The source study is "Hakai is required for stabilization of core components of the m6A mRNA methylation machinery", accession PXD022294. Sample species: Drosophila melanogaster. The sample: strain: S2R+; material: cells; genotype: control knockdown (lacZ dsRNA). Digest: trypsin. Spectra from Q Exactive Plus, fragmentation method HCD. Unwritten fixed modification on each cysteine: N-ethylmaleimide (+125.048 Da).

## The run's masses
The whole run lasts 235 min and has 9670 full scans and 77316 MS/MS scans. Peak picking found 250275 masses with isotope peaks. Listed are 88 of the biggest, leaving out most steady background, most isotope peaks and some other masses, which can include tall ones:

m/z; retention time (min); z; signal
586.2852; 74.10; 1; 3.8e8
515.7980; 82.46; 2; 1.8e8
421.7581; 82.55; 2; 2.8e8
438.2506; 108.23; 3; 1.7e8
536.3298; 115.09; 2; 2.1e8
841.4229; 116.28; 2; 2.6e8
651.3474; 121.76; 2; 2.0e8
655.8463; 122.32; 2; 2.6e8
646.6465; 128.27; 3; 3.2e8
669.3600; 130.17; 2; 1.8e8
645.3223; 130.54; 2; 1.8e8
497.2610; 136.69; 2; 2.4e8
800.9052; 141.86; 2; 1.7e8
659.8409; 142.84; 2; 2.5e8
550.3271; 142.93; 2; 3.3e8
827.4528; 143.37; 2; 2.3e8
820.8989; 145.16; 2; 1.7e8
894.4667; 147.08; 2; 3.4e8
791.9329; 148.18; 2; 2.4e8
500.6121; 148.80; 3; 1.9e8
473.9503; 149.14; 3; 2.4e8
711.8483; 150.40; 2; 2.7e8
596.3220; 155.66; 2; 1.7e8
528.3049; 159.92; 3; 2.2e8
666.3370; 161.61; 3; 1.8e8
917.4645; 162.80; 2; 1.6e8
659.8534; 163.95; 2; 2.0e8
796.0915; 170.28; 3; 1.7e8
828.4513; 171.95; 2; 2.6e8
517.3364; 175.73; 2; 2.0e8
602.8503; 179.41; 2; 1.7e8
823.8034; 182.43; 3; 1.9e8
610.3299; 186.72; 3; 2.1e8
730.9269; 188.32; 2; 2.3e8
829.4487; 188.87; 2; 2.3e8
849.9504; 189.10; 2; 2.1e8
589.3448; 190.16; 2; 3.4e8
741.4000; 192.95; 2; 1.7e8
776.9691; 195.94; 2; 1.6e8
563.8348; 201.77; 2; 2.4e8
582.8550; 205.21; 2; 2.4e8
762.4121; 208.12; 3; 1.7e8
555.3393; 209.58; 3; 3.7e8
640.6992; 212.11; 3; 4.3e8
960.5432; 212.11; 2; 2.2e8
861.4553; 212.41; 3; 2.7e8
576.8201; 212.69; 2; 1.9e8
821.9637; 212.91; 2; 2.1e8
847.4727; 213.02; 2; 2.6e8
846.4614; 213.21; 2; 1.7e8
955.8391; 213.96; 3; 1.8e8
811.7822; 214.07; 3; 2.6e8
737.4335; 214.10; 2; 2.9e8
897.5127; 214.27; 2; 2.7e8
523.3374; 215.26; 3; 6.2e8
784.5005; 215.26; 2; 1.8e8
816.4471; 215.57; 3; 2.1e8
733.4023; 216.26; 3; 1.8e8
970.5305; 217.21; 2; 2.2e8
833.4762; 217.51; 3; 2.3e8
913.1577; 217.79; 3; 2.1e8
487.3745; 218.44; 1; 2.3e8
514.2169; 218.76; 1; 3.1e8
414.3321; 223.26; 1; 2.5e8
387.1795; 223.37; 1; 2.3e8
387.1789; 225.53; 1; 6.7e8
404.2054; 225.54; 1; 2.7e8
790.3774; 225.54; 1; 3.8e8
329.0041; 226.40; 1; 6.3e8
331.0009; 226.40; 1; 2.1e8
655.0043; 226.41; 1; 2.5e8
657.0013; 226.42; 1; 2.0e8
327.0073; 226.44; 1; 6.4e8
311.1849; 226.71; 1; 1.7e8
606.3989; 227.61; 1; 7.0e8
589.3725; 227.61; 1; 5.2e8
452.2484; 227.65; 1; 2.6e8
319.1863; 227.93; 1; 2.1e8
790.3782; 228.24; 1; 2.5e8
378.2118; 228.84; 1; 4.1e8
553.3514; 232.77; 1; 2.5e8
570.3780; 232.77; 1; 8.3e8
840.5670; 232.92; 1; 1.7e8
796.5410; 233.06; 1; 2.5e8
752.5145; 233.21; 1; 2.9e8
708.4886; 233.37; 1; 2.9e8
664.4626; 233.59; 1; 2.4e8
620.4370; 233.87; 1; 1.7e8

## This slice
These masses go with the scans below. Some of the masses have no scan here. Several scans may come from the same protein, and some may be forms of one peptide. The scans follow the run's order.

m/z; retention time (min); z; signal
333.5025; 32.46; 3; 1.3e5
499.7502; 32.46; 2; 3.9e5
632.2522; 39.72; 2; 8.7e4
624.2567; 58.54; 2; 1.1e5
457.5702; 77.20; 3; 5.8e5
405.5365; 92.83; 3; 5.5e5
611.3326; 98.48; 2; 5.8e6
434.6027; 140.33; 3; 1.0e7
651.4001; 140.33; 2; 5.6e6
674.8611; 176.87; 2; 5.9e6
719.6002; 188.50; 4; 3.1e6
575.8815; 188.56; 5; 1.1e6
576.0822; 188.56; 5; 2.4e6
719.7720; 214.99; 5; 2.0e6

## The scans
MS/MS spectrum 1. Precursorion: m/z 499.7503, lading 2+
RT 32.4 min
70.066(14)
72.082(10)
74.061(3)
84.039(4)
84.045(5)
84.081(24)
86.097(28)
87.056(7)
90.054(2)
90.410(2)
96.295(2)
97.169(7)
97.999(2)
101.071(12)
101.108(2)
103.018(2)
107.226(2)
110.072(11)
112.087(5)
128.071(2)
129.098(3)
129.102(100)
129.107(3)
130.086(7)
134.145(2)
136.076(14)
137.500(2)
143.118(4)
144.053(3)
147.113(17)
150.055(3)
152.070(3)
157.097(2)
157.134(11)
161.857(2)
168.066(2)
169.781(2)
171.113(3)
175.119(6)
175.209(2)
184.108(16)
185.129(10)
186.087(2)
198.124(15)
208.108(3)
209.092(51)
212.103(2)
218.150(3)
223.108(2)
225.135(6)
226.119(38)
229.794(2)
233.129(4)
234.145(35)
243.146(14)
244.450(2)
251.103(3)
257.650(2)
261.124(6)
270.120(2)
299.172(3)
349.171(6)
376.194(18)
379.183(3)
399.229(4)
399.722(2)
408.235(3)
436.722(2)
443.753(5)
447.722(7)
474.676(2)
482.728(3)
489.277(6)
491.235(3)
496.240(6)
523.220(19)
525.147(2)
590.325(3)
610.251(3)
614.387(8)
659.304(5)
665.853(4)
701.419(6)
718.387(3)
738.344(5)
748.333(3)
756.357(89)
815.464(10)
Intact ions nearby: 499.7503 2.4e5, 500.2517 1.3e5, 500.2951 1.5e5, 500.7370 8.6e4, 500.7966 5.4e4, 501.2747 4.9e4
Explained peaks: 147.11 = y1 | 234.15 = y2 | 349.17 = y3 | 496.24 = y4 | 659.30 = y5 | 756.36 = y6 | 243.15 = b2 | 129.10 = y1-H2O | 130.09 = y1-NH3 | 738.34 = y6-H2O | 225.14 = b2-H2O | 226.12 = b2-NH3 | 748.33 = b6-NH3 | 87.06 = a1 | 491.24 = parent-NH3++ | 523.22 = internal-PYFD | 610.25 = internal-PYFDS | 70.07 = Imm-P | 84.08 = Imm-K-NH3 | 101.11 = Imm-K | 136.08 = Imm-Y
Ranked matches:
* NKPYFDSK (confidence 0.99)
Source protein: RE24967p (CG3520, Q8MQP1)

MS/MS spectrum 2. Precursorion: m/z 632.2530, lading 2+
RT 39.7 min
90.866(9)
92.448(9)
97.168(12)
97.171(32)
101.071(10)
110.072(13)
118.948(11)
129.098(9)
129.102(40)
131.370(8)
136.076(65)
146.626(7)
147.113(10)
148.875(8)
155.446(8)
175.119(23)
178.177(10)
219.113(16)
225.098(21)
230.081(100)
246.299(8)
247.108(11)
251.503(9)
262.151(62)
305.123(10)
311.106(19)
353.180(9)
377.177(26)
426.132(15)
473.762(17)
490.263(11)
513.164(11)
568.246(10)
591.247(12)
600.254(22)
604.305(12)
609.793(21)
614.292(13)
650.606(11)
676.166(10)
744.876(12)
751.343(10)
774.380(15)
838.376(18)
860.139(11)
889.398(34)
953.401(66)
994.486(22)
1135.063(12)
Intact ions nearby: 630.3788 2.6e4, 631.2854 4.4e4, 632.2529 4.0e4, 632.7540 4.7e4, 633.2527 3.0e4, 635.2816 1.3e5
Explained peaks: 175.12 = y1 | 262.15 = y2 | 377.18 = y3 | 490.26 = y4 | 604.31 = y5 | 751.34 = y6 | 838.38 = y7 | 953.40 = y8 | 311.11 = b2 | 426.13 = b3 | 513.16 = b4 | 774.38 = y7-CH4SO | 889.40 = y8-CH4SO | 247.11 = b2-CH4SO | 600.25 = parent-CH4SO++ | 136.08 = Imm-Y
Ranked matches:
* YM[+15.9949]DSM[+15.9949]NLDSR (confidence 0.99)
Source protein: RE24967p (CG3520, Q8MQP1)

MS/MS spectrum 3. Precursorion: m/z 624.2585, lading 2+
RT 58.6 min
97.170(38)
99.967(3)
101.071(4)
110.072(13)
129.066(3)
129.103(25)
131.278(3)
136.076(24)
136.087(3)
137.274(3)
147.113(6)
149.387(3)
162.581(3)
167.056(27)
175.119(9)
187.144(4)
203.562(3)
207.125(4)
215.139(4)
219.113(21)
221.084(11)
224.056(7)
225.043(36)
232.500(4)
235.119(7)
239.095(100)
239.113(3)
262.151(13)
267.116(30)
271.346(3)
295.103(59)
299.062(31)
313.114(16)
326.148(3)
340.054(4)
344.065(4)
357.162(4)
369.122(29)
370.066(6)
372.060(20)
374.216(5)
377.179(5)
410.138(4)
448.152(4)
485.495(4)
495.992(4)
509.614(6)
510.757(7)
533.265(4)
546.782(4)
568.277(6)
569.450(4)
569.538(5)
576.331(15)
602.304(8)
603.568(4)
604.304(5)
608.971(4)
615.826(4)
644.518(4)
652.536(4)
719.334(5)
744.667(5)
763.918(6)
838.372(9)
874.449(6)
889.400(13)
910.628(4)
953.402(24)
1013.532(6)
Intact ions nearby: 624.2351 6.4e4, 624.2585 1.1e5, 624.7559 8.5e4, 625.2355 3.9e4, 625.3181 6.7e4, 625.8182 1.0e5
Relative to scan 2, the neutral mass is about 15.99 Da lighter. The peaks in common include that scan's y1, y2, y3, y5, y7 and y8. Shifted by that mass: that scan's b3 to 410.14.
Explained peaks: 175.12 = y1 | 262.15 = y2 | 377.18 = y3 | 604.30 = y5 | 838.37 = y7 | 953.40 = y8 | 410.14 = b3 | 889.40 = y8-CH4SO | 267.12 = a2 | 136.08 = Imm-Y
Ranked matches:
* YMDSM[+15.9949]NLDSR (confidence 0.90)
Source protein: RE24967p (CG3520, Q8MQP1)

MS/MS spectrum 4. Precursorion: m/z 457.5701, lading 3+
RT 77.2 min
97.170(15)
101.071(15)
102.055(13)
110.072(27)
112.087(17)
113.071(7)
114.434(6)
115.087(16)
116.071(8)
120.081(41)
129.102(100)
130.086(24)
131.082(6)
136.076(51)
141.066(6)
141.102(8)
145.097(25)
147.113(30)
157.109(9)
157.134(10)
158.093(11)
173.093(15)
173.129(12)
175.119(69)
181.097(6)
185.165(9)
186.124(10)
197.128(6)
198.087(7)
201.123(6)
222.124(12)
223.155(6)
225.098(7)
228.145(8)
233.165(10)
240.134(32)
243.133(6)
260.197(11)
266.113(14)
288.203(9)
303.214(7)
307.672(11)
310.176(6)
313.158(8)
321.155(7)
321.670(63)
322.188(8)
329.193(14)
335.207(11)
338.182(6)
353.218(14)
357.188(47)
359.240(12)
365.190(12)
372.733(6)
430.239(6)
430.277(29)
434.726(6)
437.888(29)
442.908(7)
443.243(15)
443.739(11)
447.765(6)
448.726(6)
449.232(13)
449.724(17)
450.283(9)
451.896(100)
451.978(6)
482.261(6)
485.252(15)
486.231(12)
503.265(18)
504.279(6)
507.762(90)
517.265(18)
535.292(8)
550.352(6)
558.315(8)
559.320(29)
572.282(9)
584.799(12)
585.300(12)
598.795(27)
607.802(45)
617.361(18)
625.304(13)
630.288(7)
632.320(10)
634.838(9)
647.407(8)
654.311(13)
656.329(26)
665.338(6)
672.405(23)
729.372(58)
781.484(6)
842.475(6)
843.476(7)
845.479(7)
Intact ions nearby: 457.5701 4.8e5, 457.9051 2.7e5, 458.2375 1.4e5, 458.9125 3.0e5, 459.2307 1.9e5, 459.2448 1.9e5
Explained peaks: 175.12 = y1 | 338.18 = y2 | 485.25 = y3 | 632.32 = y4 | 729.37 = y5 | 365.19 = y5++ | 443.24 = y6++ | 507.76 = y7++ | 572.28 = y8++ | 607.80 = y9++ | 228.15 = b2 | 357.19 = b3 | 486.23 = b4 | 321.67 = b5++ | 517.27 = b8++ | 598.80 = b9++ | 157.11 = y1-H2O | 158.09 = y1-NH3 | 321.16 = y2-NH3 | 625.30 = b5-NH3 | 313.16 = b5-NH3++ | 434.73 = b7-H2O++ | 329.19 = a3 | 451.90 = parent-NH3+++ | 102.06 = Imm-E | 112.09 = Imm-R-NH3 | 120.08 = Imm-F | 136.08 = Imm-Y
Ranked matches:
* RAEERPFFYR (confidence 0.99)
Source protein: RE24967p (CG3520, Q8MQP1)

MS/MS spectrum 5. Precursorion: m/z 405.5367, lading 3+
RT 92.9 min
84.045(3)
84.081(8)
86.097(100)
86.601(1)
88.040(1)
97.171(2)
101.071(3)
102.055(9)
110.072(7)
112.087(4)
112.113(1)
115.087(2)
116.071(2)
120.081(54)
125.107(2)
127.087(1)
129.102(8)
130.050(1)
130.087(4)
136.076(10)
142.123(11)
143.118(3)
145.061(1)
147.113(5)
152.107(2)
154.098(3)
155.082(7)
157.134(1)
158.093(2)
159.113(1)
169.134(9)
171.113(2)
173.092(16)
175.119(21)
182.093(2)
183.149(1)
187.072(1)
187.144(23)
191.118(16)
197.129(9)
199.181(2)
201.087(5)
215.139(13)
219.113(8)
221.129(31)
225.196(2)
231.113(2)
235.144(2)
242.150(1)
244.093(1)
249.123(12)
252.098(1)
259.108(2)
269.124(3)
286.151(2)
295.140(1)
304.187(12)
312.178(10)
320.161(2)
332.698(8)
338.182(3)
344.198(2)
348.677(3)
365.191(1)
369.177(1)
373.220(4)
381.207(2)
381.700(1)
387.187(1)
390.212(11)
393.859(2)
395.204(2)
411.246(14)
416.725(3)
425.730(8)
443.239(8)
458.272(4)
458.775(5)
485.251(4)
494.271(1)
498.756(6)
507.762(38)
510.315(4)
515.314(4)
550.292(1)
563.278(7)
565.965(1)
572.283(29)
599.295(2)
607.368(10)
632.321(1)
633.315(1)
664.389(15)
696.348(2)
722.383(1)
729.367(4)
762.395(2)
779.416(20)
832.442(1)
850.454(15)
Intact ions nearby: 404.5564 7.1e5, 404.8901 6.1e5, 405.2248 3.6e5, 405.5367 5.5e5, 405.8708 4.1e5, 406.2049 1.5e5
Against scan 4, the neutral mass is about 156.10 Da lighter. Recurring here: scan 4's y2, y3, y4, y5, y5++, y6++, y7++ and y8++. Shifted by that mass: scan 4's b3 to 201.09 (b2 here).
Explained peaks: 175.12 = y1 | 338.18 = y2 | 485.25 = y3 | 632.32 = y4 | 729.37 = y5 | 365.19 = y5++ | 443.24 = y6++ | 507.76 = y7++ | 572.28 = y8++ | 201.09 = b2 | 158.09 = y1-NH3 | 498.76 = y7-H2O++ | 563.28 = y8-H2O++ | 173.09 = a2 | 84.05 = Imm-E-H2O | 102.06 = Imm-E | 112.09 = Imm-R-NH3 | 120.08 = Imm-F | 136.08 = Imm-Y
Ranked matches:
* AEERPFFYR (confidence 0.99)
Source protein: RE24967p (CG3520, Q8MQP1)

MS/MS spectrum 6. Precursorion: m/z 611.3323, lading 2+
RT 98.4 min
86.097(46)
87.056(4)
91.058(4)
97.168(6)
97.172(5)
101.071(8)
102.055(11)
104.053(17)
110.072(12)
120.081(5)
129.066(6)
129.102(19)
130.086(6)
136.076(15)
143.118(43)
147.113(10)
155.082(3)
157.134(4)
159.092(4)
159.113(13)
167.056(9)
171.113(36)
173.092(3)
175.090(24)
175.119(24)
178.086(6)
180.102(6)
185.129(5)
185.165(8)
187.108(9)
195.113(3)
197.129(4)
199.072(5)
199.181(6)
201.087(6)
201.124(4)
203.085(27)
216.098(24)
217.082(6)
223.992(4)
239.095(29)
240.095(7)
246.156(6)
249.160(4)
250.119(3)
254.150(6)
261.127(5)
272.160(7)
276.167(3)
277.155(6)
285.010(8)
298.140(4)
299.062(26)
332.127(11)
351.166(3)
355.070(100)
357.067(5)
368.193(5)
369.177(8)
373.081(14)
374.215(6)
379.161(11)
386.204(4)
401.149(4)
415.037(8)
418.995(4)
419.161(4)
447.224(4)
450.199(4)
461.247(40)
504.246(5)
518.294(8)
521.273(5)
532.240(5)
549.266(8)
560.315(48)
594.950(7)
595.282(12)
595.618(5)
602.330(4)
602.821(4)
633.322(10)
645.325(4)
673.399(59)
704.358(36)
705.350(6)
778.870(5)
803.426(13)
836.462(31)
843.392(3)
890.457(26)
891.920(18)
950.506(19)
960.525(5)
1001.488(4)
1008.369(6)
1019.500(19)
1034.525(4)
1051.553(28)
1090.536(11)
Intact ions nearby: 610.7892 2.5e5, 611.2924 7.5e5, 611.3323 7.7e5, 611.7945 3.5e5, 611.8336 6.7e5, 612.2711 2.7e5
Explained peaks: 175.12 = y1 | 246.16 = y2 | 374.22 = y3 | 461.25 = y4 | 560.32 = y5 | 673.40 = y6 | 836.46 = y7 | 950.51 = y8 | 1051.55 = y9 | 171.11 = b2 | 272.16 = b3 | 386.20 = b4 | 549.27 = b5 | 1034.53 = y9-NH3 | 254.15 = b3-H2O | 368.19 = b4-H2O | 369.18 = b4-NH3 | 532.24 = b5-NH3 | 645.33 = b6-NH3 | 143.12 = a2 | 521.27 = a5 | 602.33 = parent-H2O++ | 602.82 = parent-NH3++ | 379.16 = internal-TNY | 86.10 = Imm-L/I | 87.06 = Imm-N | 101.07 = Imm-Q | 136.08 = Imm-Y
Ranked matches:
* AVTNYLVSQAR (confidence 0.99)
Source protein: RE24967p (CG3520, Q8MQP1)

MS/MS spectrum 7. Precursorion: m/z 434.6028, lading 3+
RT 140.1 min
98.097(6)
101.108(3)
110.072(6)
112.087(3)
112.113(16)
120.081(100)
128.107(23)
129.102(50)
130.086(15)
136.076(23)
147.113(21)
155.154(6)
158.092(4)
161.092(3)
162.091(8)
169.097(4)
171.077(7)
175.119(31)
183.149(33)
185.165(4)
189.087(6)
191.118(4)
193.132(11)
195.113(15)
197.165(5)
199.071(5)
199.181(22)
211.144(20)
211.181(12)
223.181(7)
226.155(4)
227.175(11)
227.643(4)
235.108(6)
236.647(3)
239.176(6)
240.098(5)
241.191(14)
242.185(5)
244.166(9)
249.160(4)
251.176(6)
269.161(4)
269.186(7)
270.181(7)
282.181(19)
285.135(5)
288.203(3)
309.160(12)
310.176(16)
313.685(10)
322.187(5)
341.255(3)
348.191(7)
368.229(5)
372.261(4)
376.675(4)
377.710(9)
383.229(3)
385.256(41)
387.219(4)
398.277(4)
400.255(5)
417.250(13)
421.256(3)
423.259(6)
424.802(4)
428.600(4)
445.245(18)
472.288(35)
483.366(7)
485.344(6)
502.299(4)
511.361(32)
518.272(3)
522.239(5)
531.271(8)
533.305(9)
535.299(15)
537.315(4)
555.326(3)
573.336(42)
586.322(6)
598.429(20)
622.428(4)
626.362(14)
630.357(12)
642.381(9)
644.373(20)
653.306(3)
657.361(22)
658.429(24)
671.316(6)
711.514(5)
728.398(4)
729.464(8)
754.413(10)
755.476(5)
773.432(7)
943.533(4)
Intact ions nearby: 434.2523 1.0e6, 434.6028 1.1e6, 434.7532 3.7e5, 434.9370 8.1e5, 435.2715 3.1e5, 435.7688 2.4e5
Explained peaks: 175.12 = y1 | 288.20 = y2 | 385.26 = y3 | 193.13 = y3++ | 472.29 = y4 | 236.65 = y4++ | 573.34 = y5 | 644.37 = y6 | 242.19 = b2 | 341.26 = b3 | 398.28 = b4 | 511.36 = b5 | 658.43 = b6 | 729.46 = b7 | 158.09 = y1-NH3 | 368.23 = y3-NH3 | 227.64 = y4-H2O++ | 555.33 = y5-H2O | 626.36 = y6-H2O | 313.69 = y6-H2O++ | 773.43 = y7-H2O | 387.22 = y7-H2O++ | 943.53 = y9-H2O | 101.11 = a1 | 483.37 = a5 | 428.60 = parent-H2O+++ | 270.18 = internal-LVG | 417.25 = internal-VGLF | 112.09 = Imm-R-NH3 | 120.08 = Imm-F
Ranked matches:
* KLVGLFATSPLR (confidence 0.99)
Source protein: RE24967p (CG3520, Q8MQP1)

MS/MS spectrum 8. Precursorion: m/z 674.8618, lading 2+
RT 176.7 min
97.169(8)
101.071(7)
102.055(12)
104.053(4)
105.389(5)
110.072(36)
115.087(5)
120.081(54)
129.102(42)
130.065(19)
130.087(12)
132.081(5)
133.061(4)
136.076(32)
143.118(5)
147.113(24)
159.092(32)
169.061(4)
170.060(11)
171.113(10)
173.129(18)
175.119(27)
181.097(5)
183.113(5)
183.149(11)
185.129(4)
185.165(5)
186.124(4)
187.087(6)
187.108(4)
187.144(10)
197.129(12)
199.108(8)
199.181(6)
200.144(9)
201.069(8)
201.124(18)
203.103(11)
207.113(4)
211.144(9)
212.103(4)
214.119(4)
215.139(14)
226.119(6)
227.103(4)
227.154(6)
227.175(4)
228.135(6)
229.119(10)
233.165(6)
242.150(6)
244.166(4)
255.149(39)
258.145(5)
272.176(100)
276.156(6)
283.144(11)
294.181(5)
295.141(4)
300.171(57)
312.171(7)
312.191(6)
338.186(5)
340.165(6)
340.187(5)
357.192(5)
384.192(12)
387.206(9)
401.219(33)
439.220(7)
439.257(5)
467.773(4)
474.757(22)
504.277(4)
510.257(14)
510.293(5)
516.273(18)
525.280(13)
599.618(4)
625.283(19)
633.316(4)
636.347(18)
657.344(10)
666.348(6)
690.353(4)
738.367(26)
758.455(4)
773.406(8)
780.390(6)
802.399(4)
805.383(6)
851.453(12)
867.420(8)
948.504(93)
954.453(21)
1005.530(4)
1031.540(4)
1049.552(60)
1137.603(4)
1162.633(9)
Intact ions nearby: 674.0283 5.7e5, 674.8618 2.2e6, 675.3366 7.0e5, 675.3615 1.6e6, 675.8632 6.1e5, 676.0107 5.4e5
Explained peaks: 147.11 = y1 | 276.16 = y2 | 439.22 = y3 | 510.26 = y4 | 625.28 = y5 | 738.37 = y6 | 851.45 = y7 | 948.50 = y8 | 474.76 = y8++ | 1049.55 = y9 | 525.28 = y9++ | 1162.63 = y10 | 300.17 = b2 | 401.22 = b3 | 129.10 = y1-H2O | 130.09 = y1-NH3 | 258.15 = y2-H2O | 1031.54 = y9-H2O | 516.27 = y9-H2O++ | 272.18 = a2 | 666.35 = parent-NH3++ | 171.11 = internal-TP-CO | 181.10 = internal-TP-H2O | 183.15 = internal-PI-CO | 187.14 = internal-LT-CO | 197.13 = internal-LT-H2O | 199.11 = internal-TP | 199.18 = internal-II-CO | 201.12 = internal-ID-CO | 211.14 = internal-PI | 215.14 = internal-LT | 227.18 = internal-II | 229.12 = internal-ID | 294.18 = internal-LTP-H2O | 312.19 = internal-LTP | 439.26 = internal-PIID | 510.29 = internal-PIIDA | 102.06 = Imm-E | 136.08 = Imm-Y | 159.09 = Imm-W
Ranked matches:
* WLTPIIDAYEK (confidence 0.99)
Source protein: RE24967p (CG3520, Q8MQP1)

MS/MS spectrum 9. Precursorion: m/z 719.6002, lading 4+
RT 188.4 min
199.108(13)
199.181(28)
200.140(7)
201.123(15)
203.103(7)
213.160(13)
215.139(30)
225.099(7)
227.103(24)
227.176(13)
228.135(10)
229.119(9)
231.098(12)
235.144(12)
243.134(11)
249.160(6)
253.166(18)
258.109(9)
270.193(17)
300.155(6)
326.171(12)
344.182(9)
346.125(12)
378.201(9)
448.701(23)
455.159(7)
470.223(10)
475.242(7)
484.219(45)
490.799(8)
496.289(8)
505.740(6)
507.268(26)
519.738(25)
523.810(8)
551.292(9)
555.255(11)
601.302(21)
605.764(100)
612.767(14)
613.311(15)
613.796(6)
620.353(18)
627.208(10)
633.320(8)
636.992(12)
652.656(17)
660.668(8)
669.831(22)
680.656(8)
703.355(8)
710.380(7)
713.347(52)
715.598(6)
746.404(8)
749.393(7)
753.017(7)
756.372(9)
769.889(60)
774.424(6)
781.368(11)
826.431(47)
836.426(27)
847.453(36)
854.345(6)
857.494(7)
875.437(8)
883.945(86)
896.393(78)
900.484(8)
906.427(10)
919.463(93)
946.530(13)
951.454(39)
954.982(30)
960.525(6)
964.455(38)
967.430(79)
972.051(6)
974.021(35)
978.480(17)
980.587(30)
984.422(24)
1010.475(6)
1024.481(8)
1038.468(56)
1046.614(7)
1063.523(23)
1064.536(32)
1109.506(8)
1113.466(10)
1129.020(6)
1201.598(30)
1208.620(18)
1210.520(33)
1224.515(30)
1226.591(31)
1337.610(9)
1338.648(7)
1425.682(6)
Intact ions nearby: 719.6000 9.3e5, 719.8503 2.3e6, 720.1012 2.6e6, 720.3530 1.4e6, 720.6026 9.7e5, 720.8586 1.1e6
Explained peaks: 507.27 = y4 | 620.35 = y5 | 749.39 = y6 | 836.43 = y7 | 951.45 = y8 | 1064.54 = y9 | 1201.60 = y10 | 601.30 = y10++ | 1338.65 = y11 | 669.83 = y11++ | 1425.68 = y12 | 713.35 = y12++ | 769.89 = y13++ | 826.43 = y14++ | 551.29 = y14+++ | 883.95 = y15++ | 919.46 = y16++ | 613.31 = y16+++ | 954.98 = y17++ | 636.99 = y17+++ | 660.67 = y18+++ | 270.19 = b2 | 496.29 = b4 | 781.37 = b6 | 896.39 = b7 | 448.70 = b7++ | 967.43 = b8 | 484.22 = b8++ | 1038.47 = b9 | 519.74 = b9++ | 1109.51 = b10 | 555.26 = b10++ | 612.77 = b11++ | 1337.61 = b12 | 906.43 = b16++ | 680.66 = b18+++ | 875.44 = y15-NH3++ | 253.17 = b2-NH3 | 1010.48 = a9 | 199.11 = internal-PE-CO | 199.18 = internal-LI-CO | 200.14 = internal-IN-CO | 201.12 = internal-IS | 215.14 = internal-EI-CO | 225.10 = internal-SH | 227.10 = internal-PE | 227.18 = internal-LI | 228.14 = internal-IN | 229.12 = internal-DL | 243.13 = internal-EI | 258.11 = internal-DAA | 300.16 = internal-ADL | 455.16 = internal-PEC | 475.24 = internal-ISHH | 627.21 = internal-PECGD
Ranked matches:
* IRPECGDAAADLISHHIDSEINAFR (confidence 0.99)
Source protein: RE24967p (CG3520, Q8MQP1)

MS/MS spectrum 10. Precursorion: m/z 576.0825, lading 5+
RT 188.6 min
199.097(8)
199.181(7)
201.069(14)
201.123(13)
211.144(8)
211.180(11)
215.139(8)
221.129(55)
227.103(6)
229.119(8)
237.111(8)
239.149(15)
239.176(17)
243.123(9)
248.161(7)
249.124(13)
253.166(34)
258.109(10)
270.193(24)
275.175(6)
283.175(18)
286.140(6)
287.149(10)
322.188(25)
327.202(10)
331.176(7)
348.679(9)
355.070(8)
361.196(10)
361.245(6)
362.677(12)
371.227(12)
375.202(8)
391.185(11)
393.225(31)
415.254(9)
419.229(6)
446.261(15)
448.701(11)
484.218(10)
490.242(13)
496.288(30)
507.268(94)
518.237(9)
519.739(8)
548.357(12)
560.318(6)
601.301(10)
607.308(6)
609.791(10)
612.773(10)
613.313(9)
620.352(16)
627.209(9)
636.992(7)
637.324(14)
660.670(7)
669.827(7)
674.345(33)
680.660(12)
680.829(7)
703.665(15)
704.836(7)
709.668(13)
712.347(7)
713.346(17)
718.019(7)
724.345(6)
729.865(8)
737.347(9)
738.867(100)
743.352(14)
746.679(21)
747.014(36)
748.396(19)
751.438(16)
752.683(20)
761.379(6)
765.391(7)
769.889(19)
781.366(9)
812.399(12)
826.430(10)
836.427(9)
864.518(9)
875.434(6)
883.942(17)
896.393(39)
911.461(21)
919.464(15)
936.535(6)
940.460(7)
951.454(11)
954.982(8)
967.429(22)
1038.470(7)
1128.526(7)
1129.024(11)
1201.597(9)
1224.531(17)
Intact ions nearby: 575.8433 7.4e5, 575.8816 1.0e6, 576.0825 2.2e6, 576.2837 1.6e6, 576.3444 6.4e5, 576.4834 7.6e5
Explained peaks: 322.19 = y2 | 393.23 = y3 | 507.27 = y4 | 620.35 = y5 | 375.20 = y6++ | 836.43 = y7 | 951.45 = y8 | 1201.60 = y10 | 601.30 = y10++ | 669.83 = y11++ | 713.35 = y12++ | 769.89 = y13++ | 826.43 = y14++ | 883.94 = y15++ | 919.46 = y16++ | 613.31 = y16+++ | 954.98 = y17++ | 636.99 = y17+++ | 660.67 = y18+++ | 718.02 = y20+++ | 270.19 = b2 | 496.29 = b4 | 724.35 = b5 | 362.68 = b5++ | 781.37 = b6 | 391.19 = b6++ | 896.39 = b7 | 448.70 = b7++ | 967.43 = b8 | 484.22 = b8++ | 1038.47 = b9 | 519.74 = b9++ | 1224.53 = b11 | 612.77 = b11++ | 680.66 = b18+++ | 709.67 = b19+++ | 1128.53 = b20++ | 752.68 = b20+++ | 490.24 = y4-NH3 | 704.84 = y12-NH3++ | 761.38 = y13-NH3++ | 875.43 = y15-NH3++ | 253.17 = b2-NH3 | 201.12 = internal-IS | 227.10 = internal-PE | 229.12 = internal-DL | 258.11 = internal-DAA | 627.21 = internal-PECGD | 637.32 = y17+++ isotope | 1129.02 = b20++ isotope
Ranked matches:
* IRPECGDAAADLISHHIDSEINAFR at M+1 (confidence 0.99)
Source protein: RE24967p (CG3520, Q8MQP1)

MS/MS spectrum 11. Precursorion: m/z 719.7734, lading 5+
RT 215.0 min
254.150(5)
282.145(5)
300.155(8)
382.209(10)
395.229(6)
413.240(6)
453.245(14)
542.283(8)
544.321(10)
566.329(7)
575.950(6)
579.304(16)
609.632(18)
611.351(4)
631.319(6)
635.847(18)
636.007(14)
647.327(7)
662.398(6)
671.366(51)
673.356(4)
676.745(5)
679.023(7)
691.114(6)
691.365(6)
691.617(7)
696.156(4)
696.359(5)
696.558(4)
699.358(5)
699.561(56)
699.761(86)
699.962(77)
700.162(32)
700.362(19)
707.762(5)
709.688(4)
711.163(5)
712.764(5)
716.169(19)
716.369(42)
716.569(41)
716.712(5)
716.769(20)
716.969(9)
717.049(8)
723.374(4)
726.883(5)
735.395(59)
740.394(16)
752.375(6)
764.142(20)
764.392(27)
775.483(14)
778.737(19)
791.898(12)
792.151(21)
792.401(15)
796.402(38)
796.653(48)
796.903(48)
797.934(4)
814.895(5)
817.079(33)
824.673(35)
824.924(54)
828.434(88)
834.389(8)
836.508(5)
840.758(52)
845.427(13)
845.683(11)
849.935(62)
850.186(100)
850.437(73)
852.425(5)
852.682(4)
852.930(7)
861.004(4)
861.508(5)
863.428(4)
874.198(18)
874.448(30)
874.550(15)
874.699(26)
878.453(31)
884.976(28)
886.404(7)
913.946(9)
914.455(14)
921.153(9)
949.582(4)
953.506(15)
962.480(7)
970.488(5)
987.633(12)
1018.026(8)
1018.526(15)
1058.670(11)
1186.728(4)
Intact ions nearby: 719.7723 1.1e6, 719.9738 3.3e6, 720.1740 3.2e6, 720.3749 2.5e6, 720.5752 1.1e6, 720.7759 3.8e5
Explained peaks: 544.32 = y5 | 579.30 = y11++ | 635.85 = y12++ | 671.37 = y13++ | 735.40 = y14++ | 828.43 = y15++ | 884.98 = y16++ | 953.51 = y17++ | 636.01 = y17+++ | 1018.03 = y18++ | 679.02 = y18+++ | 716.71 = y19+++ | 740.39 = y20+++ | 778.74 = y21+++ | 817.08 = y22+++ | 840.76 = y23+++ | 878.45 = y24+++ | 921.15 = y25+++ | 1018.53 = y27+++ | 699.56 = y31^5 | 300.16 = b3 | 413.24 = b4 | 542.28 = b5 | 834.39 = b7 | 962.48 = b8 | 631.32 = b11++ | 913.95 = b16++ | 609.63 = b16+++ | 970.49 = b17++ | 647.33 = b17+++ | 726.88 = y14-NH3++ | 282.15 = b3-H2O | 395.23 = b4-H2O | 716.17 = parent-H2O^5 | 716.37 = parent-NH3^5 | 699.76 = y31^5 isotope | 699.96 = y31^5 2nd isotope | 700.16 = y31^5 3rd isotope | 716.57 = parent-NH3^5 isotope | 716.77 = parent-NH3^5 2nd isotope | 716.97 = parent-NH3^5 3rd isotope | 717.05 = y19+++ isotope | 914.46 = b16++ isotope
Ranked matches:
* TPTLEYEKLADDALEHLWQAISRPGTDAAQVR (confidence 0.90)
Source protein: RE24967p (CG3520, Q8MQP1)

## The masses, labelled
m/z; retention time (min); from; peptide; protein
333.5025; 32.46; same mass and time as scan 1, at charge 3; NKPYFDSK; RE24967p (Q8MQP1)
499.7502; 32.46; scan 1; NKPYFDSK; RE24967p (Q8MQP1)
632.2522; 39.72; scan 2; YM[+15.9949]DSM[+15.9949]NLDSR; RE24967p (Q8MQP1)
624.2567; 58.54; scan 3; YMDSM[+15.9949]NLDSR; RE24967p (Q8MQP1)
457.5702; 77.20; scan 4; RAEERPFFYR; RE24967p (Q8MQP1)
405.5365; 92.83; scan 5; AEERPFFYR; RE24967p (Q8MQP1)
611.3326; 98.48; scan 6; AVTNYLVSQAR; RE24967p (Q8MQP1)
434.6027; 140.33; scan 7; KLVGLFATSPLR; RE24967p (Q8MQP1)
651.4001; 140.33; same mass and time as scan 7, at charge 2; KLVGLFATSPLR; RE24967p (Q8MQP1)
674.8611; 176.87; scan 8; WLTPIIDAYEK; RE24967p (Q8MQP1)
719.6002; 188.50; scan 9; IRPECGDAAADLISHHIDSEINAFR; RE24967p (Q8MQP1)
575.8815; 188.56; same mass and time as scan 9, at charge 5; IRPECGDAAADLISHHIDSEINAFR; RE24967p (Q8MQP1)
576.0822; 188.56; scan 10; IRPECGDAAADLISHHIDSEINAFR at M+1; RE24967p (Q8MQP1)
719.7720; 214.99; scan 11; TPTLEYEKLADDALEHLWQAISRPGTDAAQVR; RE24967p (Q8MQP1)

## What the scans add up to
- Scans 1, 2, 3, 4, 5, 6, 7, 8, 9, 10 and 11: 9 peptides of RE24967p (CG3520, Q8MQP1). These scans cover residues 657-688, 751-775, 790-812, 970-979, 1036-1056 and 1186-1193 of its 1204 residues.